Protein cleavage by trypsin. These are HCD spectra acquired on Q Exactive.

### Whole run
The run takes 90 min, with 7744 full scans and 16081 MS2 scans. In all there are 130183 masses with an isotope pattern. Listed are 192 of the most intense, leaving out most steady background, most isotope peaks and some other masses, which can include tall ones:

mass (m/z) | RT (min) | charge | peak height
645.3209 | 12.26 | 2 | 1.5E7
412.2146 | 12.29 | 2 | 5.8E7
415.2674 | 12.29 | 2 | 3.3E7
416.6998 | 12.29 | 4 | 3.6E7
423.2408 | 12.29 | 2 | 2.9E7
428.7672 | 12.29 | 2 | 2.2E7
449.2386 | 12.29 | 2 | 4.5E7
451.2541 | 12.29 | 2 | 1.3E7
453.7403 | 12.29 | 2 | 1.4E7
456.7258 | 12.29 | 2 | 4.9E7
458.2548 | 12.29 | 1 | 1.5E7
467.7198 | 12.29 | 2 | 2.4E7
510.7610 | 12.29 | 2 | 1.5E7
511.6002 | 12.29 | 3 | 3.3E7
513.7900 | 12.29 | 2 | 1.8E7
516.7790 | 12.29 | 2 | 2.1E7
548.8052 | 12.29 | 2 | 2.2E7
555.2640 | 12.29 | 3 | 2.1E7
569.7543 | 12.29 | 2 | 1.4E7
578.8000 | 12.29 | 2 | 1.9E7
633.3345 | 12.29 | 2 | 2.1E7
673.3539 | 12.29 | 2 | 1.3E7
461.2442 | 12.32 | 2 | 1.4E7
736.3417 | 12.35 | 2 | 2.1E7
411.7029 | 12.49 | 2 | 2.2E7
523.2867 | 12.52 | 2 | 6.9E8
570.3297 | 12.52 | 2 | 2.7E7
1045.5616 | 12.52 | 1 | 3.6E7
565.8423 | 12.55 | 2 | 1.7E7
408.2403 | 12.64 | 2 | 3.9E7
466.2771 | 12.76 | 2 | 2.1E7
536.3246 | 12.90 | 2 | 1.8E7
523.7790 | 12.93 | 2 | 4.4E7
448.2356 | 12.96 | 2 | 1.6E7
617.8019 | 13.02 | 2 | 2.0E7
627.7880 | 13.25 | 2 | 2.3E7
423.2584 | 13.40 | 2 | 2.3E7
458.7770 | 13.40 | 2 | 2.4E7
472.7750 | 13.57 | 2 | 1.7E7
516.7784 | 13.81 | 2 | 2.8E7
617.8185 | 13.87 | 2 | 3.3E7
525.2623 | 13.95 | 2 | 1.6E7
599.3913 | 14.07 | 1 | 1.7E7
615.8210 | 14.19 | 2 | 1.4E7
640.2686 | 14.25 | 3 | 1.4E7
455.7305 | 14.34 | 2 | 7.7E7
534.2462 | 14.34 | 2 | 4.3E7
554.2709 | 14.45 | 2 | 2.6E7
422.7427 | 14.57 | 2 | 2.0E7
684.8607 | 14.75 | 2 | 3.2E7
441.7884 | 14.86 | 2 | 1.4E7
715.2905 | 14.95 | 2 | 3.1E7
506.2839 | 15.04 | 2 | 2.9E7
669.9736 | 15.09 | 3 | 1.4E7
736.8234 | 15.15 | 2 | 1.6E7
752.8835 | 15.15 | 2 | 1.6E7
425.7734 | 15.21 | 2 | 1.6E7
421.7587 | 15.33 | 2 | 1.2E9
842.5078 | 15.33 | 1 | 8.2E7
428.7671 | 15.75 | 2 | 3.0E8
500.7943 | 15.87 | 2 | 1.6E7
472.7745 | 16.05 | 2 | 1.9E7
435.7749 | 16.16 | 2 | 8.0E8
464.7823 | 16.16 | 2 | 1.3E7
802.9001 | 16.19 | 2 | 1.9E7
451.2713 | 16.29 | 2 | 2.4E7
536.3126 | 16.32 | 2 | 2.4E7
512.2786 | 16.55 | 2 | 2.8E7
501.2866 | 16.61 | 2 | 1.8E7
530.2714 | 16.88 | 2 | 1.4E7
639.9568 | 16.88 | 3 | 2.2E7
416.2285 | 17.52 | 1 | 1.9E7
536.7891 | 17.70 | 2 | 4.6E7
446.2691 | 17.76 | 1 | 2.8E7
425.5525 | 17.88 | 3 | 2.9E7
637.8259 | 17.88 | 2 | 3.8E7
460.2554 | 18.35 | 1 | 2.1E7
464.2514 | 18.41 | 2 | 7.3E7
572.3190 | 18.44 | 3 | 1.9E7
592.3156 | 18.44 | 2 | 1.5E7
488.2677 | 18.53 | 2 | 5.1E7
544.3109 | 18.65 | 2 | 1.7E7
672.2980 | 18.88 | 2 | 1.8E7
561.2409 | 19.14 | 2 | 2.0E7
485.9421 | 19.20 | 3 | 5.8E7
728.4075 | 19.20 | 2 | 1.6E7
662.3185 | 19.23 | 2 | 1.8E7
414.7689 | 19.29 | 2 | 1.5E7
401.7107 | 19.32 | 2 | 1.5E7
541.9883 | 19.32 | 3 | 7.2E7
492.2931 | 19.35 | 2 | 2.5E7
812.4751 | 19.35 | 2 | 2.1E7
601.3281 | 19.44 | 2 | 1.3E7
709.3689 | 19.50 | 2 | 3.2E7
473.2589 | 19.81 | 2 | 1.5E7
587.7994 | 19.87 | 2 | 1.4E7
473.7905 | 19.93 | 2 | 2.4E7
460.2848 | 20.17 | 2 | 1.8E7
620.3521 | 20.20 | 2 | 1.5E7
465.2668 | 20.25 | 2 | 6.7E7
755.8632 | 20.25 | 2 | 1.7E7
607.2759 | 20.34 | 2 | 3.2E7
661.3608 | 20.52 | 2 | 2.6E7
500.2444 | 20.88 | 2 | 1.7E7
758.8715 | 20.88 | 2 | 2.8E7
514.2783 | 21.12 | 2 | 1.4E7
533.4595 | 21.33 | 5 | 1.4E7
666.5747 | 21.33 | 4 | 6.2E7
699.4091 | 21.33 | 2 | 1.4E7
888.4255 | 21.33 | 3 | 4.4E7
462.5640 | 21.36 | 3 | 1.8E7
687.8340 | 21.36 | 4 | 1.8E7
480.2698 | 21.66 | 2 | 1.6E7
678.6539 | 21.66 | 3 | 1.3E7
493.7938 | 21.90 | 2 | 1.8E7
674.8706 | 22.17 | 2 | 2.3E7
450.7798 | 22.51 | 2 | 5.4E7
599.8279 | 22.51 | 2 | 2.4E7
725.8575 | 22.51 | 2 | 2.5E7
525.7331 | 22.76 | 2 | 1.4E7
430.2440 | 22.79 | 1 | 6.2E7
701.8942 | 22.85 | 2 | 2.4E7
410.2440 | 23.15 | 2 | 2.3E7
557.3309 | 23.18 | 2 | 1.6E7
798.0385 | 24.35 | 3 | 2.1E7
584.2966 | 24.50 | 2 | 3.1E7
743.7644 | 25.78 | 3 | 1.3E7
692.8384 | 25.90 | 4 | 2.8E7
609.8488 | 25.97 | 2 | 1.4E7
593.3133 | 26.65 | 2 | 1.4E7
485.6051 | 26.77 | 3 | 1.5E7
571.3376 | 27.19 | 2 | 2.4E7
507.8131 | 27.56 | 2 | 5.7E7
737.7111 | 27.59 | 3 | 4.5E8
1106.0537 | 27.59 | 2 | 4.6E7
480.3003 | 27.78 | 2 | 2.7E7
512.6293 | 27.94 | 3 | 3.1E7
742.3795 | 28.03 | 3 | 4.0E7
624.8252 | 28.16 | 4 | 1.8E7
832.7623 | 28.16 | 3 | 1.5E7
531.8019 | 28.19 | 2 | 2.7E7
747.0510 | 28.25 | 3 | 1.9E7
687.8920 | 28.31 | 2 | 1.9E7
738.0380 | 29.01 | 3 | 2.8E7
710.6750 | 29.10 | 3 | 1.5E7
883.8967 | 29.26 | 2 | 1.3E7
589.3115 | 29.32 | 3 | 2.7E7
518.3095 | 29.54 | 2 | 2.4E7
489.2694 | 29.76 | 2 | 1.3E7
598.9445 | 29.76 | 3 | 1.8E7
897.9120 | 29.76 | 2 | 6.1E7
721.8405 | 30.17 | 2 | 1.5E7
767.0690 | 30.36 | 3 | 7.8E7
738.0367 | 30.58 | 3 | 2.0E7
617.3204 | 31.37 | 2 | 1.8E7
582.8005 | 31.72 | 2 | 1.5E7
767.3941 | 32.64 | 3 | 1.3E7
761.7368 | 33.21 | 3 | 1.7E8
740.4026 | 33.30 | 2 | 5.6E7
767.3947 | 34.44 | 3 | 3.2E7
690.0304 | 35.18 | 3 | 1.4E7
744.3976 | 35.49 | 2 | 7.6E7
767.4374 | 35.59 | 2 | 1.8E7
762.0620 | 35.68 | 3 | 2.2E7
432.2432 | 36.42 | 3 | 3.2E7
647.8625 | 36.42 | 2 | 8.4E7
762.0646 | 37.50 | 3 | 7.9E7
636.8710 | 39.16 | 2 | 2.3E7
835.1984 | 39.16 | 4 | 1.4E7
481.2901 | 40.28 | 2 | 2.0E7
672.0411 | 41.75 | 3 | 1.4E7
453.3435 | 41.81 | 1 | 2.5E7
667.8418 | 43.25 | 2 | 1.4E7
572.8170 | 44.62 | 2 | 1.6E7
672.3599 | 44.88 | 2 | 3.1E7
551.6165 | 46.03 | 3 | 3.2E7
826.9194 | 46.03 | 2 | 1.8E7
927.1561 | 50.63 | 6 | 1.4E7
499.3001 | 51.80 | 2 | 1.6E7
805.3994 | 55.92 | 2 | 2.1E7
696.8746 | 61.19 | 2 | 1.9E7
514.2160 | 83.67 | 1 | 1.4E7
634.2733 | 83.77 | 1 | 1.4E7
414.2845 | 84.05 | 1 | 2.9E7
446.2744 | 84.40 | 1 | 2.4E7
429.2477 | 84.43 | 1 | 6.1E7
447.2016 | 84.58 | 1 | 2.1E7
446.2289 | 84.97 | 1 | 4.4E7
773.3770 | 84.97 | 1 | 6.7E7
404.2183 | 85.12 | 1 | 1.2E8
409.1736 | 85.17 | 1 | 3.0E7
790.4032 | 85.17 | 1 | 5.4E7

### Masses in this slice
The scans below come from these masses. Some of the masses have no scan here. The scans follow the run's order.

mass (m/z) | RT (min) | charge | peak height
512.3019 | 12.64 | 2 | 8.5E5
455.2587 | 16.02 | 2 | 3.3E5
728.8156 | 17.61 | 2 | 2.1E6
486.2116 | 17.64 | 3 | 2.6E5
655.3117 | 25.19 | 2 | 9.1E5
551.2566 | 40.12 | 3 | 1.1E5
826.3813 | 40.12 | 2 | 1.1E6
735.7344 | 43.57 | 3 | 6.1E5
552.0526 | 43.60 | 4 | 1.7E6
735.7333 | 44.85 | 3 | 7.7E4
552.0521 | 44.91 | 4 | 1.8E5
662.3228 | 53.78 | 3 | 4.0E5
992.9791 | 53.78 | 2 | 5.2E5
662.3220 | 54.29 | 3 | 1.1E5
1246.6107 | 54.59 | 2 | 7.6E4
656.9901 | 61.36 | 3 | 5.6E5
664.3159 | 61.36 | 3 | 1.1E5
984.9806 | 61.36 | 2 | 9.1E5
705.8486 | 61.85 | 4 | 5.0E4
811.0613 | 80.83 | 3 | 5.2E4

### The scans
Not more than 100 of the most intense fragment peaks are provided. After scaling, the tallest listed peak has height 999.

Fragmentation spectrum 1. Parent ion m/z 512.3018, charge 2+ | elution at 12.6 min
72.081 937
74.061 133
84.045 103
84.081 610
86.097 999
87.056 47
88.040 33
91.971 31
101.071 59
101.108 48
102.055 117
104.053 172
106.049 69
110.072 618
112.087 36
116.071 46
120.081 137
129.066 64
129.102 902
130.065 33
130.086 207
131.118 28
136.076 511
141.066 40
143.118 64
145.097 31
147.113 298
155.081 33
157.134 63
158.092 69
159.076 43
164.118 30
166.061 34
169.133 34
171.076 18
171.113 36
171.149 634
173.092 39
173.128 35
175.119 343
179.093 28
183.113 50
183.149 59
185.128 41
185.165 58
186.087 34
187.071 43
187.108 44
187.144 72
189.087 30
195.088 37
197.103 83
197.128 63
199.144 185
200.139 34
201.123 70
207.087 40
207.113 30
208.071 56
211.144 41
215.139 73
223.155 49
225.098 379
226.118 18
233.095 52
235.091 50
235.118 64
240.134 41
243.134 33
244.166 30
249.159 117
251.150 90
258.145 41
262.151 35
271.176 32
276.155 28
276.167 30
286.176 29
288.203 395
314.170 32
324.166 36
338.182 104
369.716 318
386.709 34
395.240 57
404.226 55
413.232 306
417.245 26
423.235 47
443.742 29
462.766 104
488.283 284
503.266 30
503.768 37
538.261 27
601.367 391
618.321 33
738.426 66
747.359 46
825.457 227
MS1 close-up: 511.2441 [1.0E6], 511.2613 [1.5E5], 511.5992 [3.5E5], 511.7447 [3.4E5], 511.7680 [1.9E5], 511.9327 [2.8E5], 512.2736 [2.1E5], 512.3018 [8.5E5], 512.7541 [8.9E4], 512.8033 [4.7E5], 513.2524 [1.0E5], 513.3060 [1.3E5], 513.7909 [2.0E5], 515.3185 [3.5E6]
Peak assignments: 72.081 immonium V; 84.045 immonium E-H2O; 86.097 immonium L/I; 102.055 immonium E; 110.072 immonium H; 112.087 immonium R-NH3; 157.134 internal LA-CO; 158.092 y1-NH3; 171.149 a2; 175.119 y1; 185.128 internal LA; 187.108 internal VS; 197.103 internal SH-CO; 199.144 b2; 207.087 internal SH-H2O; 215.139 internal EI-CO; 223.155 internal HL-CO; 225.098 internal SH; 243.134 internal EI; 251.150 internal HL; 271.176 y2-NH3; 286.176 b3; 288.203 y2; 314.170 internal LAE; 324.166 internal VSH; 338.182 internal SHL; 369.716 y6++; 395.240 a4; 404.226 y7-H2O++; 413.232 y7++; 417.245 y3; 423.235 b4; 462.766 y8++; 488.283 y4; 601.367 y5; 738.426 y6; 825.457 y7
Plausible peptides: {"VVSHLAEIR": "99%"}

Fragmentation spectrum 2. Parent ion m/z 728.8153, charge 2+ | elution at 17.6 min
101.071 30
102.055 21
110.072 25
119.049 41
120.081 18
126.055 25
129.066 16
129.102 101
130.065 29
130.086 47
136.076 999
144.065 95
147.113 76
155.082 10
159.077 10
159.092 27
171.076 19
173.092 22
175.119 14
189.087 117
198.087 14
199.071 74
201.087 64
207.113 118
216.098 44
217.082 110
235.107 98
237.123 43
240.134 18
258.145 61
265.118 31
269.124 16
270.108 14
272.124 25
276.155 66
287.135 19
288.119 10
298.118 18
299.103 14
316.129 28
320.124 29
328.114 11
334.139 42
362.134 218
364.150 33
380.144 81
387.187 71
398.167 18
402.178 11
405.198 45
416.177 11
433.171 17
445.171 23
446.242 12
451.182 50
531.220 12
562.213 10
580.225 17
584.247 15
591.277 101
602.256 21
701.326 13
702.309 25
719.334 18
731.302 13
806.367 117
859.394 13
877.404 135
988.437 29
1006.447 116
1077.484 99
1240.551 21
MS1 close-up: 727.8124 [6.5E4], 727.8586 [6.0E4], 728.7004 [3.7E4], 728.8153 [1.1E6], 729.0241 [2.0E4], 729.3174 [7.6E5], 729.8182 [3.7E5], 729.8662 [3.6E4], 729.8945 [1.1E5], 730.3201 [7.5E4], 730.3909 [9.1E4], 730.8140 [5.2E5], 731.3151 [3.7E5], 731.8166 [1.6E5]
Peak assignments: 101.071 immonium Q; 102.055 immonium E; 129.102 y1-H2O; 130.086 y1-NH3; 136.076 immonium Y; 147.113 y1; 159.077 internal AS; 159.092 immonium W; 173.092 internal AE-CO; 189.087 a2; 198.087 internal SQ-H2O; 199.071 b2-H2O; 201.087 internal AE; 207.113 internal YA-CO; 216.098 internal SQ; 217.082 b2; 235.107 internal YA; 237.123 internal TY-CO; 258.145 y2-H2O; 265.118 internal TY; 269.124 internal ASQ-H2O; 270.108 internal EAS-H2O; 272.124 internal AEA; 276.155 y2; 287.135 internal ASQ; 288.119 internal EAS; 298.118 internal WE-H2O; 316.129 internal WE; 362.134 b3-H2O; 364.150 internal YAE; 380.144 b3; 387.187 y3-H2O; 402.178 internal SQW; 405.198 y3; 416.177 internal EASQ; 433.171 b4-H2O; 445.171 internal WEE; 451.182 b4; 531.220 internal SQWE; 562.213 b5-H2O; 580.225 b5; 591.277 y4; 701.326 y5-H2O; 702.309 y5-NH3; 719.334 y5; 806.367 y6; 859.394 y7-H2O; 877.404 y7; 988.437 y8-H2O; 1006.447 y8; 1077.484 y9; 1240.551 y10
Plausible peptides: {"DTYAEASQWEEK": "99%"}

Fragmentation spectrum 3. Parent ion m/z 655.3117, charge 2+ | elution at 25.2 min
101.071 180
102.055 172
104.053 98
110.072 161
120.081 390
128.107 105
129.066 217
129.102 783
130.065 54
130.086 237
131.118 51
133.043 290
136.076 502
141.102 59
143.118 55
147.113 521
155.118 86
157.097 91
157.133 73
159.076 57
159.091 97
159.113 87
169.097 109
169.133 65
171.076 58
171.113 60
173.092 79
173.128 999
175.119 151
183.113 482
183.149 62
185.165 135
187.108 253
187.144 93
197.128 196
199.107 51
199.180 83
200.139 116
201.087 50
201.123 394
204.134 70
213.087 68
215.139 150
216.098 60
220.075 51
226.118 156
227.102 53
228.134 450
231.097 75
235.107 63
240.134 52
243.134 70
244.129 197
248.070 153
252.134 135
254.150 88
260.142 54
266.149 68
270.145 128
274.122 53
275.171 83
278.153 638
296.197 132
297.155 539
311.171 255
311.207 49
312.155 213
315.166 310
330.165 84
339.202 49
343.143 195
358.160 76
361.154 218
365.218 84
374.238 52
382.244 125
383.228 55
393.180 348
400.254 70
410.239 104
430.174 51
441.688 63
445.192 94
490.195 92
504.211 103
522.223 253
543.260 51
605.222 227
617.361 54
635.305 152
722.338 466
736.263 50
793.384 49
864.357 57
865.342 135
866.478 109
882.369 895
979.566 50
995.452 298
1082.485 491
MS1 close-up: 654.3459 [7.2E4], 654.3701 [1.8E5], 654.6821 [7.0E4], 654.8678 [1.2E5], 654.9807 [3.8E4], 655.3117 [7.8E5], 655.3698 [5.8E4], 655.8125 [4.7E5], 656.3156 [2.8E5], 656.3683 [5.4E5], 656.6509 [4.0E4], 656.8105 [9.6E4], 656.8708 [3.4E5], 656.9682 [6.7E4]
Peak assignments: 101.071 a2; 102.055 immonium E; 104.053 immonium M; 129.066 b2; 129.102 y1-H2O; 130.086 y1-NH3; 133.043 immonium C(cam); 147.113 y1; 200.139 a3; 226.118 internal GVS-H2O; 228.134 b3; 244.129 internal GVS; 260.142 y2-H2O; 278.153 y2; 297.155 b4-H2O; 312.155 internal SLE-H2O; 315.166 b4; 330.165 internal SLE; 343.143 internal SIC[Carbamidomethyl]-H2O; 358.160 internal LEN[Deamidated]; 361.154 internal SIC[Carbamidomethyl]; 393.180 y3; 410.239 b5-H2O; 441.688 y7++; 445.192 internal SLEN[Deamidated]; 490.195 internal C[Carbamidomethyl]SLE; 504.211 y4-H2O; 522.223 y4; 635.305 y5; 722.338 y6; 864.357 y7-H2O; 865.342 y7-NH3; 882.369 y7; 995.452 y8; 1082.485 y9
Plausible peptides: {"AGVSIC[Carbamidomethyl]SLEN[Deamidated]MK": "99%"}

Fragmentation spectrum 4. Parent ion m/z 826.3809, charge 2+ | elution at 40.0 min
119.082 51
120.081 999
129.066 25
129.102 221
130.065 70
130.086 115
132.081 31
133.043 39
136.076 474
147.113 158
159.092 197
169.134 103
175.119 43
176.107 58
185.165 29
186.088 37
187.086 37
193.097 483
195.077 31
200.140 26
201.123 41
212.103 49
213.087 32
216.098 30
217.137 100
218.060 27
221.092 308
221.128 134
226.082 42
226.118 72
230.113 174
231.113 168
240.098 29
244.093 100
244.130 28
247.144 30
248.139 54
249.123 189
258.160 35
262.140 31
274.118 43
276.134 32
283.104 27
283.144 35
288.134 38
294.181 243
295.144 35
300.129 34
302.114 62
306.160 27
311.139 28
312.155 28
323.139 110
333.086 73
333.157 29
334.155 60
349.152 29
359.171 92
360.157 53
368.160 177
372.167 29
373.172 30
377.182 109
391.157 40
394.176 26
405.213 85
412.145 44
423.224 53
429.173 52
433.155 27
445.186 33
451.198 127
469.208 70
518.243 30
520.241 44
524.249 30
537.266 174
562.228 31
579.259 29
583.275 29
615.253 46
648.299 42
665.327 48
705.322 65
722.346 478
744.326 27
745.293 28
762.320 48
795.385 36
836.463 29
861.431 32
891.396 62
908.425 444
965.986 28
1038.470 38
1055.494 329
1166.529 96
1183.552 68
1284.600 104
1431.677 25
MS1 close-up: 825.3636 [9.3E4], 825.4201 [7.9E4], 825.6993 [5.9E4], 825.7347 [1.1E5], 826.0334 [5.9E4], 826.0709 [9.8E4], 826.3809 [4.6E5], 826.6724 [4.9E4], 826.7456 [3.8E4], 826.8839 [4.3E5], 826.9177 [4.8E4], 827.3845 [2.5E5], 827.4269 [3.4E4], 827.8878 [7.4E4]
Peak assignments: 120.081 immonium F; 129.102 y1-H2O; 130.086 y1-NH3; 136.076 immonium Y; 147.113 y1; 159.092 immonium W; 186.088 internal GQ; 193.097 a2; 212.103 internal TQ-H2O; 216.098 internal NQ[Deamidated]-CO; 221.092 b2; 221.128 internal FT-CO; 230.113 internal TQ; 231.113 internal FT-H2O; 244.093 internal NQ[Deamidated]; 248.139 internal QF-CO; 249.123 internal FT; 276.134 internal QF; 283.144 internal YF-CO; 294.181 y2; 300.129 internal GQN; 306.160 internal FW-CO; 311.139 internal YF; 334.155 internal FW; 359.171 internal FTQ-H2O; 368.160 b3; 372.167 internal WGQ; 377.182 internal FTQ; 405.213 y3-H2O; 423.224 y3; 429.173 internal GQNQ[Deamidated]; 451.198 b4-H2O; 469.208 b4; 520.241 y4-NH3; 524.249 internal FTQF; 537.266 y4; 579.259 b5-H2O; 648.299 y5-NH3; 665.327 y5; 705.322 y6-NH3; 722.346 y6; 891.396 y7-NH3; 908.425 y7; 1038.470 y8-NH3; 1055.494 y8; 1166.529 y9-NH3; 1183.552 y9; 1284.600 y10; 1431.677 y11
Plausible peptides: {"GYFTQFWGQNQ[Deamidated]FK": "95%"}

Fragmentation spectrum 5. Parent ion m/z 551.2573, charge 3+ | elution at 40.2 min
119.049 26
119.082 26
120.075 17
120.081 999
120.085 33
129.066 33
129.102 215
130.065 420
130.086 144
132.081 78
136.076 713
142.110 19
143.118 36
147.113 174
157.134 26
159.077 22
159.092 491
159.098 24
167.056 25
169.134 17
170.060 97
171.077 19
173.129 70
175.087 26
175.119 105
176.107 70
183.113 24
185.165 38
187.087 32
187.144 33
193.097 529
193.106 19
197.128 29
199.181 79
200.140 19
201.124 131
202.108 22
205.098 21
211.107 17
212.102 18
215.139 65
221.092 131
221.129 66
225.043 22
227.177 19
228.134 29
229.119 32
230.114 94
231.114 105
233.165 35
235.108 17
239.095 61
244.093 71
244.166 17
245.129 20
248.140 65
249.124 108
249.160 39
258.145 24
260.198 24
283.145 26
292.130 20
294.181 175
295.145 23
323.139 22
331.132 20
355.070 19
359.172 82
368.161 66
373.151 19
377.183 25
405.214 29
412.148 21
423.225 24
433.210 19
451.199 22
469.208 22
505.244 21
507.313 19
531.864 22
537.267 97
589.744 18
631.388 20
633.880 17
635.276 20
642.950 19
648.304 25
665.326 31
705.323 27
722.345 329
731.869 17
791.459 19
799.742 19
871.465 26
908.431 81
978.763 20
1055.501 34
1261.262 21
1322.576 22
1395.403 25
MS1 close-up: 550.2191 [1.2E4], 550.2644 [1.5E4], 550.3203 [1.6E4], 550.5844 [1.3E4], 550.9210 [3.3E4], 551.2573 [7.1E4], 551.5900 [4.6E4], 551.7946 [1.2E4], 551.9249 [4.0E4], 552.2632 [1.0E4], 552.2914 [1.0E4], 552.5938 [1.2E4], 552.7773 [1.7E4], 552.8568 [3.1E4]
The same neutral mass as scan 4, in a different charge state and at about the same time. Shared peaks include that scan's y1, y2, y3, y4, y5, y6, y7 and y8.
Peak assignments: 120.081 immonium F; 129.102 y1-H2O; 130.086 y1-NH3; 136.076 immonium Y; 147.113 y1; 159.092 immonium W; 193.097 a2; 212.102 internal TQ-H2O; 221.092 b2; 221.129 internal FT-CO; 230.114 internal TQ; 231.114 internal FT-H2O; 244.093 internal NQ[Deamidated]; 249.124 internal FT; 294.181 y2; 359.172 internal FTQ-H2O; 368.161 b3; 377.183 internal FTQ; 405.214 y3-H2O; 423.225 y3; 451.199 b4-H2O; 469.208 b4; 537.267 y4; 648.304 y5-NH3; 665.326 y5; 705.323 y6-NH3; 722.345 y6; 908.431 y7; 1055.501 y8
Plausible peptides: {"GYFTQFWGQNQ[Deamidated]FK": "85%", "GYFTQFWGQN[Deamidated]QFK": "15%"}
The peaks do not settle the modification site.

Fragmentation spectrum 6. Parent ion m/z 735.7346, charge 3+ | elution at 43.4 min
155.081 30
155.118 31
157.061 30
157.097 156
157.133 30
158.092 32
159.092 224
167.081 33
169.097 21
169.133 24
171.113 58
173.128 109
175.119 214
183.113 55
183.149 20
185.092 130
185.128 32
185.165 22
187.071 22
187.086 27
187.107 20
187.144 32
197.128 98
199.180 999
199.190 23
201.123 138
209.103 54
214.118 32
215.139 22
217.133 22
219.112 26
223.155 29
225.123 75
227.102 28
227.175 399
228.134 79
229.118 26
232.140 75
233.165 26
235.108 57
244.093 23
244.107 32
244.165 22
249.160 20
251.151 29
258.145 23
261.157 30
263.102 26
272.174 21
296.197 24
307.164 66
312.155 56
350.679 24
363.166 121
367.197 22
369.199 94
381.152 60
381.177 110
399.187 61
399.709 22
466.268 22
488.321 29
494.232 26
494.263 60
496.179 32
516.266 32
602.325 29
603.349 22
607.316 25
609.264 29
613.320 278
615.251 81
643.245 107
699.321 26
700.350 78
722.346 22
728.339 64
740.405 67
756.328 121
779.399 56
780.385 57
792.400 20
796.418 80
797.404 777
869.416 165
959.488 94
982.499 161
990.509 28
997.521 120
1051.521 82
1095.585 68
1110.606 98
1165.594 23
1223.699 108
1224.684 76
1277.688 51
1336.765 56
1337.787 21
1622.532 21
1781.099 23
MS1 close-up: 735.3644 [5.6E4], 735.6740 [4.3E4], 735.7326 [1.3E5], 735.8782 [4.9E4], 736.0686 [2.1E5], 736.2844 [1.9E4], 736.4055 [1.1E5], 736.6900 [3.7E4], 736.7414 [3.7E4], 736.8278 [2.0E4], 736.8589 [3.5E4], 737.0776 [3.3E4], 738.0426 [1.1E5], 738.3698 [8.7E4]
Peak assignments: 157.097 internal PS-CO; 158.092 y1-NH3; 167.081 internal PS-H2O; 173.128 internal IS-CO; 175.119 y1; 183.113 internal IS-H2O; 185.092 internal PS; 187.071 internal DA; 199.180 a2; 201.123 internal IS; 209.103 internal AH; 223.155 internal HI-CO; 227.175 b2; 232.140 y2; 235.108 internal FD-CO; 244.093 internal GDA; 251.151 internal HI; 263.102 internal FD; 307.164 y5++; 350.679 y6++; 369.199 y3; 381.152 internal GDAH; 516.266 y4; 603.349 y11-H2O++; 613.320 y5; 700.350 y6; 779.399 y7-H2O; 780.385 y7-NH3; 797.404 y7; 869.416 b8; 982.499 b9; 997.521 y9; 1095.585 b10; 1110.606 y10; 1277.688 b12-H2O; 1336.765 y12
Plausible peptides: {"LLFDGDAHILISIPSPFHGR": "99%"}

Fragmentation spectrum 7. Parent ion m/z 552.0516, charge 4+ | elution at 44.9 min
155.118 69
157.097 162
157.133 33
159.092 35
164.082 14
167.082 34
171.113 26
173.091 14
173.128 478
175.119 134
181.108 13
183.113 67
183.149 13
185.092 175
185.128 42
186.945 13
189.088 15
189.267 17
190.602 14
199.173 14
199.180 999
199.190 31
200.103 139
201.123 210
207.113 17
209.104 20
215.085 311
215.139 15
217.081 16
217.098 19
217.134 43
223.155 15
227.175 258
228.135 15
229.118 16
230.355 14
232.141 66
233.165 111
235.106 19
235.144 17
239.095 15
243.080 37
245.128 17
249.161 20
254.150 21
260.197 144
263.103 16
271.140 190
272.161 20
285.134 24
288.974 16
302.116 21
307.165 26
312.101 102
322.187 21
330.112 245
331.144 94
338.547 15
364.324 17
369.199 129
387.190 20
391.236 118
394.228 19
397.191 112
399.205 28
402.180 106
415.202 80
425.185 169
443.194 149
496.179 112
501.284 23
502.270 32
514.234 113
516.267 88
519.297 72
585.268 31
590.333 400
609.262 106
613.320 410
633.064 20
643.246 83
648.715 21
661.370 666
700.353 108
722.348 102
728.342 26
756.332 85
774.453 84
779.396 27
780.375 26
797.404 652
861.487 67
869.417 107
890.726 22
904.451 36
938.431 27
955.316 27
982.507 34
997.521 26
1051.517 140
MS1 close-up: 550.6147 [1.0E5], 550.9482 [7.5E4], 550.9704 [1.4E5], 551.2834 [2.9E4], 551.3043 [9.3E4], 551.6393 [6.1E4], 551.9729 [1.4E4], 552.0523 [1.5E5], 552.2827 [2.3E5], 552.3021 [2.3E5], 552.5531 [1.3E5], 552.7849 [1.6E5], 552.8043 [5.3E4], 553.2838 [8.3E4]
Same neutral mass as scan 6, in a different charge state, but 2 min later. The peaks in common include scan 6's y2, y3, y4, y5, y5++, y6, y7 and y9.
Peak assignments: 175.119 y1; 199.180 a2; 227.175 b2; 232.141 y2; 307.165 y5++; 322.187 internal AHI; 369.199 y3; 399.205 y7++; 516.267 y4; 613.320 y5; 700.353 y6; 779.396 y7-H2O; 780.375 y7-NH3; 797.404 y7; 869.417 b8; 982.507 b9; 997.521 y9
Plausible peptides: {"LLFDGDAHILISIPSPFHGR": "99%"}

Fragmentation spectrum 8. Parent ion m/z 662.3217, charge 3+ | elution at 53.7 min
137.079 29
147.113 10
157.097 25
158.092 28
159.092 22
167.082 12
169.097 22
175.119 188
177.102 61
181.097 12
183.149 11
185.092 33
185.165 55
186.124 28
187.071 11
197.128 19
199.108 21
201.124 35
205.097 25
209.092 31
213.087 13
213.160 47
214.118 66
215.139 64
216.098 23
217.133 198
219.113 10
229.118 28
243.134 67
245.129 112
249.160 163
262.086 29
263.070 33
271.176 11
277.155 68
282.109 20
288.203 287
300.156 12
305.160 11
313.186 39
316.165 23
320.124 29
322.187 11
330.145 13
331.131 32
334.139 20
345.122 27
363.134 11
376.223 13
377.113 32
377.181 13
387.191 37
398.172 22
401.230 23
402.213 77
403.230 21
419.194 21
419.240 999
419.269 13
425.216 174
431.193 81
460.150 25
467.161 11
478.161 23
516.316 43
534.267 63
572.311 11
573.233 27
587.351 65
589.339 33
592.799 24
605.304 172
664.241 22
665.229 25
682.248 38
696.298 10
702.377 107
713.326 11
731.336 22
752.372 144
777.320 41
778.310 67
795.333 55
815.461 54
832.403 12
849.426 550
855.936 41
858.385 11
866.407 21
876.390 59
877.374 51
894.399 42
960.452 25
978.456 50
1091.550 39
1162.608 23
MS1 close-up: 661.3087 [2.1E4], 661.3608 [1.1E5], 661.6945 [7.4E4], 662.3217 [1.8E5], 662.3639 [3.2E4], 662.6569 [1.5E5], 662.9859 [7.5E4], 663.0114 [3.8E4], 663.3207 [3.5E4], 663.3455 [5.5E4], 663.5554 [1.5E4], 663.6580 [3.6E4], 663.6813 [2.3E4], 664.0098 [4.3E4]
Peak assignments: 158.092 y1-NH3; 175.119 y1; 177.102 a2; 185.092 internal DP-CO; 185.165 internal LV-CO; 187.071 internal AD; 197.128 internal TL-H2O; 205.097 b2; 213.087 internal DP; 213.160 internal LV; 215.139 internal TL; 216.098 internal NT; 217.133 internal PF-CO; 219.113 internal FA; 243.134 internal IE; 245.129 internal PF; 262.086 internal M[Oxidation]N; 263.070 internal DM[Oxidation]; 305.160 y2-NH3; 316.165 internal PFA; 320.124 b3; 322.187 y2; 334.139 internal FAD; 345.122 internal M[Oxidation]NT-H2O; 363.134 internal M[Oxidation]NT; 377.113 internal DM[Oxidation]N; 401.230 y3-H2O; 402.213 y3-NH3; 419.240 y3; 425.216 y7++; 431.193 internal PFAD; 467.161 b4; 478.161 internal DM[Oxidation]NT; 534.267 y4; 605.304 y5; 664.241 b6-H2O; 665.229 b6-NH3; 682.248 b6; 731.336 b7-CH4SO; 752.372 y6; 777.320 b7-H2O; 778.310 b7-NH3; 795.333 b7; 832.403 y7-NH3; 849.426 y7; 866.407 a8; 876.390 b8-H2O; 877.374 b8-NH3; 894.399 b8; 960.452 y8-H2O; 1091.550 y9
Plausible peptides: {"GFDM[Oxidation]NTLVIEPFADPFR": "99%"}

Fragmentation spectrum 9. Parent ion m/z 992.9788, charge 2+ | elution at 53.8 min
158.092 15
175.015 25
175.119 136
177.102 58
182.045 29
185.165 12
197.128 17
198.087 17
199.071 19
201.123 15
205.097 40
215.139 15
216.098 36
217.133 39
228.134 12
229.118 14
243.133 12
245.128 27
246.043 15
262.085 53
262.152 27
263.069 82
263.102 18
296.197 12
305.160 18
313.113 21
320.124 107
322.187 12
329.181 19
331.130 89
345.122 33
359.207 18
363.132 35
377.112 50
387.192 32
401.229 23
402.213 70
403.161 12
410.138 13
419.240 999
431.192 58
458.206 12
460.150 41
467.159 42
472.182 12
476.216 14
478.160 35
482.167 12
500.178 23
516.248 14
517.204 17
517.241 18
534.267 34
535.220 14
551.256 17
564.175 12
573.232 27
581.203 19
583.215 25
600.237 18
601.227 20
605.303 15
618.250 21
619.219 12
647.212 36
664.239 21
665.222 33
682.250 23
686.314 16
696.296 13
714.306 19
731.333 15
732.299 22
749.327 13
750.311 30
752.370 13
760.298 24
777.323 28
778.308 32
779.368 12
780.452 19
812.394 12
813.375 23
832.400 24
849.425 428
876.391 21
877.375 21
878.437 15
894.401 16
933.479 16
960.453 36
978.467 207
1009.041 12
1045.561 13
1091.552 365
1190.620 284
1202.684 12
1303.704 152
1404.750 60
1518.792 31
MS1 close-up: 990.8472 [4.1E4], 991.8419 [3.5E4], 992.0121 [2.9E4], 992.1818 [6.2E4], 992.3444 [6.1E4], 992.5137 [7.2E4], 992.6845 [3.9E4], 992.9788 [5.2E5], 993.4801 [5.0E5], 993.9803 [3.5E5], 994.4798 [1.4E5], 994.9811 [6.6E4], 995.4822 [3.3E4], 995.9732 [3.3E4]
Same neutral mass as scan 8, in a different charge state and at about the same time. The peaks in common include scan 8's y1, y2, y3, y4, y5, y6, y7 and y9.
Peak assignments: 158.092 y1-NH3; 175.119 y1; 177.102 a2; 197.128 internal TL-H2O; 198.087 internal NT-H2O; 205.097 b2; 215.139 internal TL; 216.098 internal NT; 217.133 internal PF-CO; 243.133 internal IE; 245.128 internal PF; 262.085 internal M[Oxidation]N; 263.069 internal DM[Oxidation]; 263.102 internal FD; 305.160 y2-NH3; 320.124 b3; 322.187 y2; 329.181 internal NTL; 345.122 internal M[Oxidation]NT-H2O; 363.132 internal M[Oxidation]NT; 377.112 internal DM[Oxidation]N; 401.229 y3-H2O; 402.213 y3-NH3; 403.161 b4-CH4SO; 410.138 internal FDM[Oxidation]; 419.240 y3; 431.192 internal PFAD; 467.159 b4; 476.216 internal M[Oxidation]NTL; 478.160 internal DM[Oxidation]NT; 517.204 b5-CH4SO; 517.241 y4-NH3; 534.267 y4; 564.175 b5-NH3; 581.203 b5; 605.303 y5; 618.250 b6-CH4SO; 664.239 b6-H2O; 665.222 b6-NH3; 682.250 b6; 731.333 b7-CH4SO; 752.370 y6; 777.323 b7-H2O; 778.308 b7-NH3; 832.400 y7-NH3; 849.425 y7; 876.391 b8-H2O; 877.375 b8-NH3; 894.401 b8; 960.453 y8-H2O; 978.467 y8; 1091.552 y9; 1190.620 y10; 1303.704 y11; 1404.750 y12; 1518.792 y13
Plausible peptides: {"GFDM[Oxidation]NTLVIEPFADPFR": "99%"}

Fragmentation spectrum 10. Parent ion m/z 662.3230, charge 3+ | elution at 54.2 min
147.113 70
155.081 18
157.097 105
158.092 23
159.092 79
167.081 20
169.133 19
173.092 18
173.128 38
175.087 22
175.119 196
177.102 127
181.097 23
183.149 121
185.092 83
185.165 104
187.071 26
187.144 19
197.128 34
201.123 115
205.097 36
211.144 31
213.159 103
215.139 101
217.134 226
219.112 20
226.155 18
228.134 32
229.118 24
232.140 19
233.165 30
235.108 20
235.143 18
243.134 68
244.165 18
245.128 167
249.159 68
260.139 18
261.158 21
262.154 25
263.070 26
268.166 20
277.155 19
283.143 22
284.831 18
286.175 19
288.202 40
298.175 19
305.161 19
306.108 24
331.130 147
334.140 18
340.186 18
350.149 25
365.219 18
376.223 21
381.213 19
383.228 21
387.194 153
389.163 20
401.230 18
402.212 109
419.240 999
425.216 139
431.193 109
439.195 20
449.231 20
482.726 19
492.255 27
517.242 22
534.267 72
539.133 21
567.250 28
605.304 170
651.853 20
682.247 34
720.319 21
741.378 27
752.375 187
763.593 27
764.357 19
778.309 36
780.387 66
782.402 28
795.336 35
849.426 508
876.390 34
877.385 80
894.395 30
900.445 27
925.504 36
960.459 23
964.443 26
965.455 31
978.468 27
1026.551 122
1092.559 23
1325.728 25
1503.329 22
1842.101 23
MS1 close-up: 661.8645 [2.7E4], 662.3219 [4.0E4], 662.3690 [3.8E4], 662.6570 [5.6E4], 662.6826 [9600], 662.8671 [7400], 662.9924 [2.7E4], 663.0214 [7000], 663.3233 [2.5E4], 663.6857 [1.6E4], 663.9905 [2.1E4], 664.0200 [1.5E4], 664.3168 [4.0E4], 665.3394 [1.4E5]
The same precursor as scan 8. Shared peaks include that scan's b8, y1, y3, y4, y5, y6, y7 and y7++.
Peak assignments: 158.092 y1-NH3; 175.119 y1; 177.102 a2; 185.165 internal LV-CO; 187.071 internal AD; 187.144 internal TL-CO; 197.128 internal TL-H2O; 205.097 b2; 213.159 internal LV; 215.139 internal TL; 217.134 internal PF-CO; 219.112 internal FA; 243.134 internal IE; 245.128 internal PF; 263.070 internal DM[Oxidation]; 305.161 y2-NH3; 334.140 internal FAD; 340.186 internal IEP; 401.230 y3-H2O; 402.212 y3-NH3; 419.240 y3; 425.216 y7++; 431.193 internal PFAD; 517.242 y4-NH3; 534.267 y4; 605.304 y5; 682.247 b6; 752.375 y6; 778.309 b7-NH3; 795.336 b7; 849.426 y7; 876.390 b8-H2O; 894.395 b8; 960.459 y8-H2O; 978.468 y8
Plausible peptides: {"GFDM[Oxidation]NTLVIEPFADPFR": "99%"}

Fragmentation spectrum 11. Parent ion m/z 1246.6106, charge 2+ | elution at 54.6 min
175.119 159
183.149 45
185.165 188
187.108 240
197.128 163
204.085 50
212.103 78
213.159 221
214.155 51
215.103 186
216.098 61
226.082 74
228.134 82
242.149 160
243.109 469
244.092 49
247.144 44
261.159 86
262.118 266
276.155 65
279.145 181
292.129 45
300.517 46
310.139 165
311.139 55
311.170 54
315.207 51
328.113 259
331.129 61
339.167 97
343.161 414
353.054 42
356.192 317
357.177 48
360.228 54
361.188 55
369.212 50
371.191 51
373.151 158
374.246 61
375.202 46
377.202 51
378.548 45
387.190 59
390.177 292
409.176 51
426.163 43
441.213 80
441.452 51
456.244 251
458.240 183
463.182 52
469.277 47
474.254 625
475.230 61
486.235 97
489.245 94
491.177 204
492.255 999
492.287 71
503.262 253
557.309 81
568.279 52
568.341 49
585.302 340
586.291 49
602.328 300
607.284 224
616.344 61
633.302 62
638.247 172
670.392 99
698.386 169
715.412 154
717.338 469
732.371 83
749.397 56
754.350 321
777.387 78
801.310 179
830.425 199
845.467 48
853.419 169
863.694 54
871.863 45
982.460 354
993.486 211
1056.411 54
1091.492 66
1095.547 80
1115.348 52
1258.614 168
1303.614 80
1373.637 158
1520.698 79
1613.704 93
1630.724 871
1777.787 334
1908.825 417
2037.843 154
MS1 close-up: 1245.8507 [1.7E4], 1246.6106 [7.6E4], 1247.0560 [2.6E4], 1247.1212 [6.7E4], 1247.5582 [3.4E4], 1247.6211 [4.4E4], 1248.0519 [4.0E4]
Peak assignments: no ion series assigned
Plausible peptides: unassigned

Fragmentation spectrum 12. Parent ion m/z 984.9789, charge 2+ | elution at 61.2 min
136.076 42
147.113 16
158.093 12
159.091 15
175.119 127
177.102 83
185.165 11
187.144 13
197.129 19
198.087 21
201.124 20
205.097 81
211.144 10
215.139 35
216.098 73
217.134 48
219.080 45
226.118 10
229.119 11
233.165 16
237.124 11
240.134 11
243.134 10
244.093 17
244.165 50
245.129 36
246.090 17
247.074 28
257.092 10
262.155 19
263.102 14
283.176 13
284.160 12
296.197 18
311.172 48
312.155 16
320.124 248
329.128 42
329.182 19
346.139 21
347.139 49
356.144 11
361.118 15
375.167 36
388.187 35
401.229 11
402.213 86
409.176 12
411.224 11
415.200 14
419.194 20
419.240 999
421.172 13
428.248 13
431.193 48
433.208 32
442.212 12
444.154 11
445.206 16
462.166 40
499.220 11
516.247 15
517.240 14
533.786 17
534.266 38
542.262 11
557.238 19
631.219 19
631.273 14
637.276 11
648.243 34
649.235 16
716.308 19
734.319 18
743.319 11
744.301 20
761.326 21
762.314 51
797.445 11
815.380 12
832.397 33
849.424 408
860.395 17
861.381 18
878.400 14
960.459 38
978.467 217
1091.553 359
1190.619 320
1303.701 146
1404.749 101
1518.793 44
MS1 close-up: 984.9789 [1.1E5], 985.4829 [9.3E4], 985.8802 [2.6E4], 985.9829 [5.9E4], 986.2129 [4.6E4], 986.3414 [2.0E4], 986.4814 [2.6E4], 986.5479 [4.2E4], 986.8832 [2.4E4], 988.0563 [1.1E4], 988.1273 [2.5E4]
Compared with scan 9, this peptide measures about 16.00 Da lighter. Recurring here: that scan's y4, y7, y8, y9, y10, y11, y12 and y13. Moved by the same mass: scan 9's b8 to 878.400.
Peak assignments: 158.093 y1-NH3; 175.119 y1; 177.102 a2; 187.144 internal TL-CO; 197.129 internal TL-H2O; 198.087 internal NT-H2O; 205.097 b2; 215.139 internal TL; 216.098 internal NT; 217.134 internal PF-CO; 219.080 internal DM-CO; 243.134 internal IE; 245.129 internal PF; 246.090 internal MN; 247.074 internal DM; 263.102 internal FD; 311.172 internal NTL-H2O; 320.124 b3; 329.128 internal MNT-H2O; 329.182 internal NTL; 347.139 internal MNT; 361.118 internal DMN; 401.229 y3-H2O; 402.213 y3-NH3; 419.240 y3; 428.248 internal NTLV; 431.193 internal PFAD; 445.206 internal EPFA; 462.166 internal DMNT; 517.240 y4-NH3; 534.266 y4; 648.243 b6-H2O; 761.326 b7-H2O; 762.314 b7-NH3; 832.397 y7-NH3; 849.424 y7; 860.395 b8-H2O; 861.381 b8-NH3; 878.400 b8; 960.459 y8-H2O; 978.467 y8; 1091.553 y9; 1190.619 y10; 1303.701 y11; 1404.749 y12; 1518.793 y13
Plausible peptides: {"GFDMNTLVIEPFADPFR": "99%"}

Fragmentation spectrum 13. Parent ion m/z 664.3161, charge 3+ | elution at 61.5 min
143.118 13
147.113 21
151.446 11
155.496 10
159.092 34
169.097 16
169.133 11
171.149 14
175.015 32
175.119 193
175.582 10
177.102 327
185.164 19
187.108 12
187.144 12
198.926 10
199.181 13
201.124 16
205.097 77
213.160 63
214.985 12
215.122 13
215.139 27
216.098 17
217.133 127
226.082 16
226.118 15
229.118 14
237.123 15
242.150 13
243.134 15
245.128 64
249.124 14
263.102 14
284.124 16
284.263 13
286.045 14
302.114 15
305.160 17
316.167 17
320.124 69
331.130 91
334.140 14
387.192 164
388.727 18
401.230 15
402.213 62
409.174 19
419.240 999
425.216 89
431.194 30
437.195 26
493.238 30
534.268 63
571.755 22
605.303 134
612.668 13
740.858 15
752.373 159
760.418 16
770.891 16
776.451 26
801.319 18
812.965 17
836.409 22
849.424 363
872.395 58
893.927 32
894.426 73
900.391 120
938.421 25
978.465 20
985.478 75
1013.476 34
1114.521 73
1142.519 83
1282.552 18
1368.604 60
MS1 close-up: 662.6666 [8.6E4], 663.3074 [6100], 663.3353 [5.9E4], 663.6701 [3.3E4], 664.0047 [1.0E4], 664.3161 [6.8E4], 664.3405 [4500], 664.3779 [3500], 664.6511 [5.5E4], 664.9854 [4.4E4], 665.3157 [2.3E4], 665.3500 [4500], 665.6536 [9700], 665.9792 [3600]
Peak assignments: no ion series assigned
Plausible peptides: no peptide assigned

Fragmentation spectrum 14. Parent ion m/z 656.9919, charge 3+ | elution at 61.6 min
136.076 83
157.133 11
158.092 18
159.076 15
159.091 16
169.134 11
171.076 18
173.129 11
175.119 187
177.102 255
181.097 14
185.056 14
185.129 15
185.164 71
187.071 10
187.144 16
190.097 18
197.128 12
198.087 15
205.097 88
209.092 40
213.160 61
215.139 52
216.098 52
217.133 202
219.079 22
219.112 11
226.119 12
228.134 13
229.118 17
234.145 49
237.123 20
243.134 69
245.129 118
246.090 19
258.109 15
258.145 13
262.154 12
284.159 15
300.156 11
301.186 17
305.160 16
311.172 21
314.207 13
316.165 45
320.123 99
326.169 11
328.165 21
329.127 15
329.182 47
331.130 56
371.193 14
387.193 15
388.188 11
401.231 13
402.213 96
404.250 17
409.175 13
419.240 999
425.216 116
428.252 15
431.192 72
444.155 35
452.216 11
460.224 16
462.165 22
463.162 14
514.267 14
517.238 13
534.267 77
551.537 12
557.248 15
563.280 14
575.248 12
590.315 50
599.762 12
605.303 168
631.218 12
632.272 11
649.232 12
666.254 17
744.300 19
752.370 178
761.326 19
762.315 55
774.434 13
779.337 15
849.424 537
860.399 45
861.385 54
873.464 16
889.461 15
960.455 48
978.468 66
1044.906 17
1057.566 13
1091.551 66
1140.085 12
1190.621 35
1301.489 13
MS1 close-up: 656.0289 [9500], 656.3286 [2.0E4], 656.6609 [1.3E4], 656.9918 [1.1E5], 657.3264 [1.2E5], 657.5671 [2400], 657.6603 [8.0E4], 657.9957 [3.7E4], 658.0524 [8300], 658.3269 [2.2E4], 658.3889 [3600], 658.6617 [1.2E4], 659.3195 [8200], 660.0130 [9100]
Same neutral mass as scan 12, at another charge and at about the same time. Recurring here: scan 12's b3, y1, y3, y4, y7, y8, y9 and y10.
Peak assignments: 158.092 y1-NH3; 159.076 internal AD-CO; 175.119 y1; 177.102 a2; 185.164 internal LV-CO; 187.071 internal AD; 187.144 internal TL-CO; 197.128 internal TL-H2O; 198.087 internal NT-H2O; 205.097 b2; 213.160 internal LV; 215.139 internal TL; 216.098 internal NT; 217.133 internal PF-CO; 219.112 internal FA; 243.134 internal IE; 245.129 internal PF; 246.090 internal MN; 305.160 y2-NH3; 311.172 internal NTL-H2O; 314.207 internal TLV; 316.165 internal PFA; 320.123 b3; 329.182 internal NTL; 401.231 y3-H2O; 402.213 y3-NH3; 419.240 y3; 425.216 y7++; 428.252 internal NTLV; 431.192 internal PFAD; 460.224 internal MNTL; 462.165 internal DMNT; 517.238 y4-NH3; 534.267 y4; 605.303 y5; 649.232 b6-NH3; 666.254 b6; 752.370 y6; 761.326 b7-H2O; 762.315 b7-NH3; 779.337 b7; 849.424 y7; 860.399 b8-H2O; 861.385 b8-NH3; 960.455 y8-H2O; 978.468 y8; 1091.551 y9; 1190.621 y10
Plausible peptides: {"GFDMNTLVIEPFADPFR": "99%"}

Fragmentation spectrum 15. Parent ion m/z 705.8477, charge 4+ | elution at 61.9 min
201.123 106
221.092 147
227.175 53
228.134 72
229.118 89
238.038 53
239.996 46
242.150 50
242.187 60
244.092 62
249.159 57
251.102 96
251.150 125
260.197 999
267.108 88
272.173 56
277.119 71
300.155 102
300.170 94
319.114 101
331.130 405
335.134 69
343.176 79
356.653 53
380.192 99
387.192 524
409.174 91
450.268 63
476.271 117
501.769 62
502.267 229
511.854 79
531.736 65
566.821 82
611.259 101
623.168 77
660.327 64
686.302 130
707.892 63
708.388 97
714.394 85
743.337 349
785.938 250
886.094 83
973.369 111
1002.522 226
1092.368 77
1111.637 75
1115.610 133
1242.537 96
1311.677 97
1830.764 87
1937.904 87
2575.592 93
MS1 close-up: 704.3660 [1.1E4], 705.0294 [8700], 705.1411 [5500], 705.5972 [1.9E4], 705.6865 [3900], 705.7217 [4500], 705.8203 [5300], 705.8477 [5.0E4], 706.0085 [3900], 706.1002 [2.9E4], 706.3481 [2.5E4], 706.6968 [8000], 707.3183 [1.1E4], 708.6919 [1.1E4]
Peak assignments: 221.092 b2; 242.187 y2-H2O; 260.197 y2; 335.134 b3; 343.176 internal GVW; 380.192 internal LHE; 476.271 y4; 501.769 y8++; 502.267 y8++ 13C; 707.892 y11++; 708.388 y11++ 13C; 785.938 y13++; 886.094 y23+++; 1002.522 y8; 1115.610 y9
Plausible peptides: {"YGNDDDRADNIGVWLLHEFLTDIK via the M+1 peak": "80%", "YGNDDDRADN[Deamidated]IGVWLLHEFLTDIK": "5%"}
Either deamidation, or the instrument picked a heavier isotope.

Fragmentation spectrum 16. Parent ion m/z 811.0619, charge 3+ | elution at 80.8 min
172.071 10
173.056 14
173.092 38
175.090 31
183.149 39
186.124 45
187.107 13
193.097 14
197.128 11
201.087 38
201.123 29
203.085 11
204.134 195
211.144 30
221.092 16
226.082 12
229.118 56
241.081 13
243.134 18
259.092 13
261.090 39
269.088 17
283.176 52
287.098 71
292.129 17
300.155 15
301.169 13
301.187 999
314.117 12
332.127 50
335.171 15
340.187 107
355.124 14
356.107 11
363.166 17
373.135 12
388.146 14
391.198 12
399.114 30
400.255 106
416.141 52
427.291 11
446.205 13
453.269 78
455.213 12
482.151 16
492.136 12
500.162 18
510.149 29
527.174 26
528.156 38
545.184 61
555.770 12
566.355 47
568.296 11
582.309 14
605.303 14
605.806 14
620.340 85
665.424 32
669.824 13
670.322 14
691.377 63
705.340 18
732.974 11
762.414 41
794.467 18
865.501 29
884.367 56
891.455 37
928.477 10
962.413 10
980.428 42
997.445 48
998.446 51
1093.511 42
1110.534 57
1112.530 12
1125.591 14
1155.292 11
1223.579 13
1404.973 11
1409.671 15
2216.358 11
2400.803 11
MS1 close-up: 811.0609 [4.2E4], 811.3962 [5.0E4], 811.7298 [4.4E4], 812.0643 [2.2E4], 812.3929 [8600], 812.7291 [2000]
Peak assignments: no ion series assigned
Plausible peptides: no confident match

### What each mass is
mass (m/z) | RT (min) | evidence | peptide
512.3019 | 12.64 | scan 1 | VVSHLAEIR
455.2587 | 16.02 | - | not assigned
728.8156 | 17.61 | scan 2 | DTYAEASQWEEK
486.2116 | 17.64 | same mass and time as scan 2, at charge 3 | DTYAEASQWEEK
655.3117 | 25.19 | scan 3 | AGVSIC[Carbamidomethyl]SLEN[Deamidated]MK
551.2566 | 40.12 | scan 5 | GYFTQFWGQNQ[Deamidated]FK (site uncertain)
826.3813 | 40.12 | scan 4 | GYFTQFWGQNQ[Deamidated]FK
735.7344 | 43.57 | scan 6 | LLFDGDAHILISIPSPFHGR
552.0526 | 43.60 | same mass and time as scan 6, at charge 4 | LLFDGDAHILISIPSPFHGR
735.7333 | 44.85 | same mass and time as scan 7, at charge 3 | LLFDGDAHILISIPSPFHGR
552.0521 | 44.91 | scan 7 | LLFDGDAHILISIPSPFHGR
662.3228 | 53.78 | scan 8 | GFDM[Oxidation]NTLVIEPFADPFR
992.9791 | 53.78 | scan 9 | GFDM[Oxidation]NTLVIEPFADPFR
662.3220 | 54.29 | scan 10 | GFDM[Oxidation]NTLVIEPFADPFR
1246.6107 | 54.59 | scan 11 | not assigned
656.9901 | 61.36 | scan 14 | GFDMNTLVIEPFADPFR
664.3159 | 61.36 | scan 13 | not assigned
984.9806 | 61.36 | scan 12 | GFDMNTLVIEPFADPFR
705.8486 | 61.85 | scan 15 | YGNDDDRADNIGVWLLHEFLTDIK via the M+1 peak (uncertain)
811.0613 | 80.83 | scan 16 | not assigned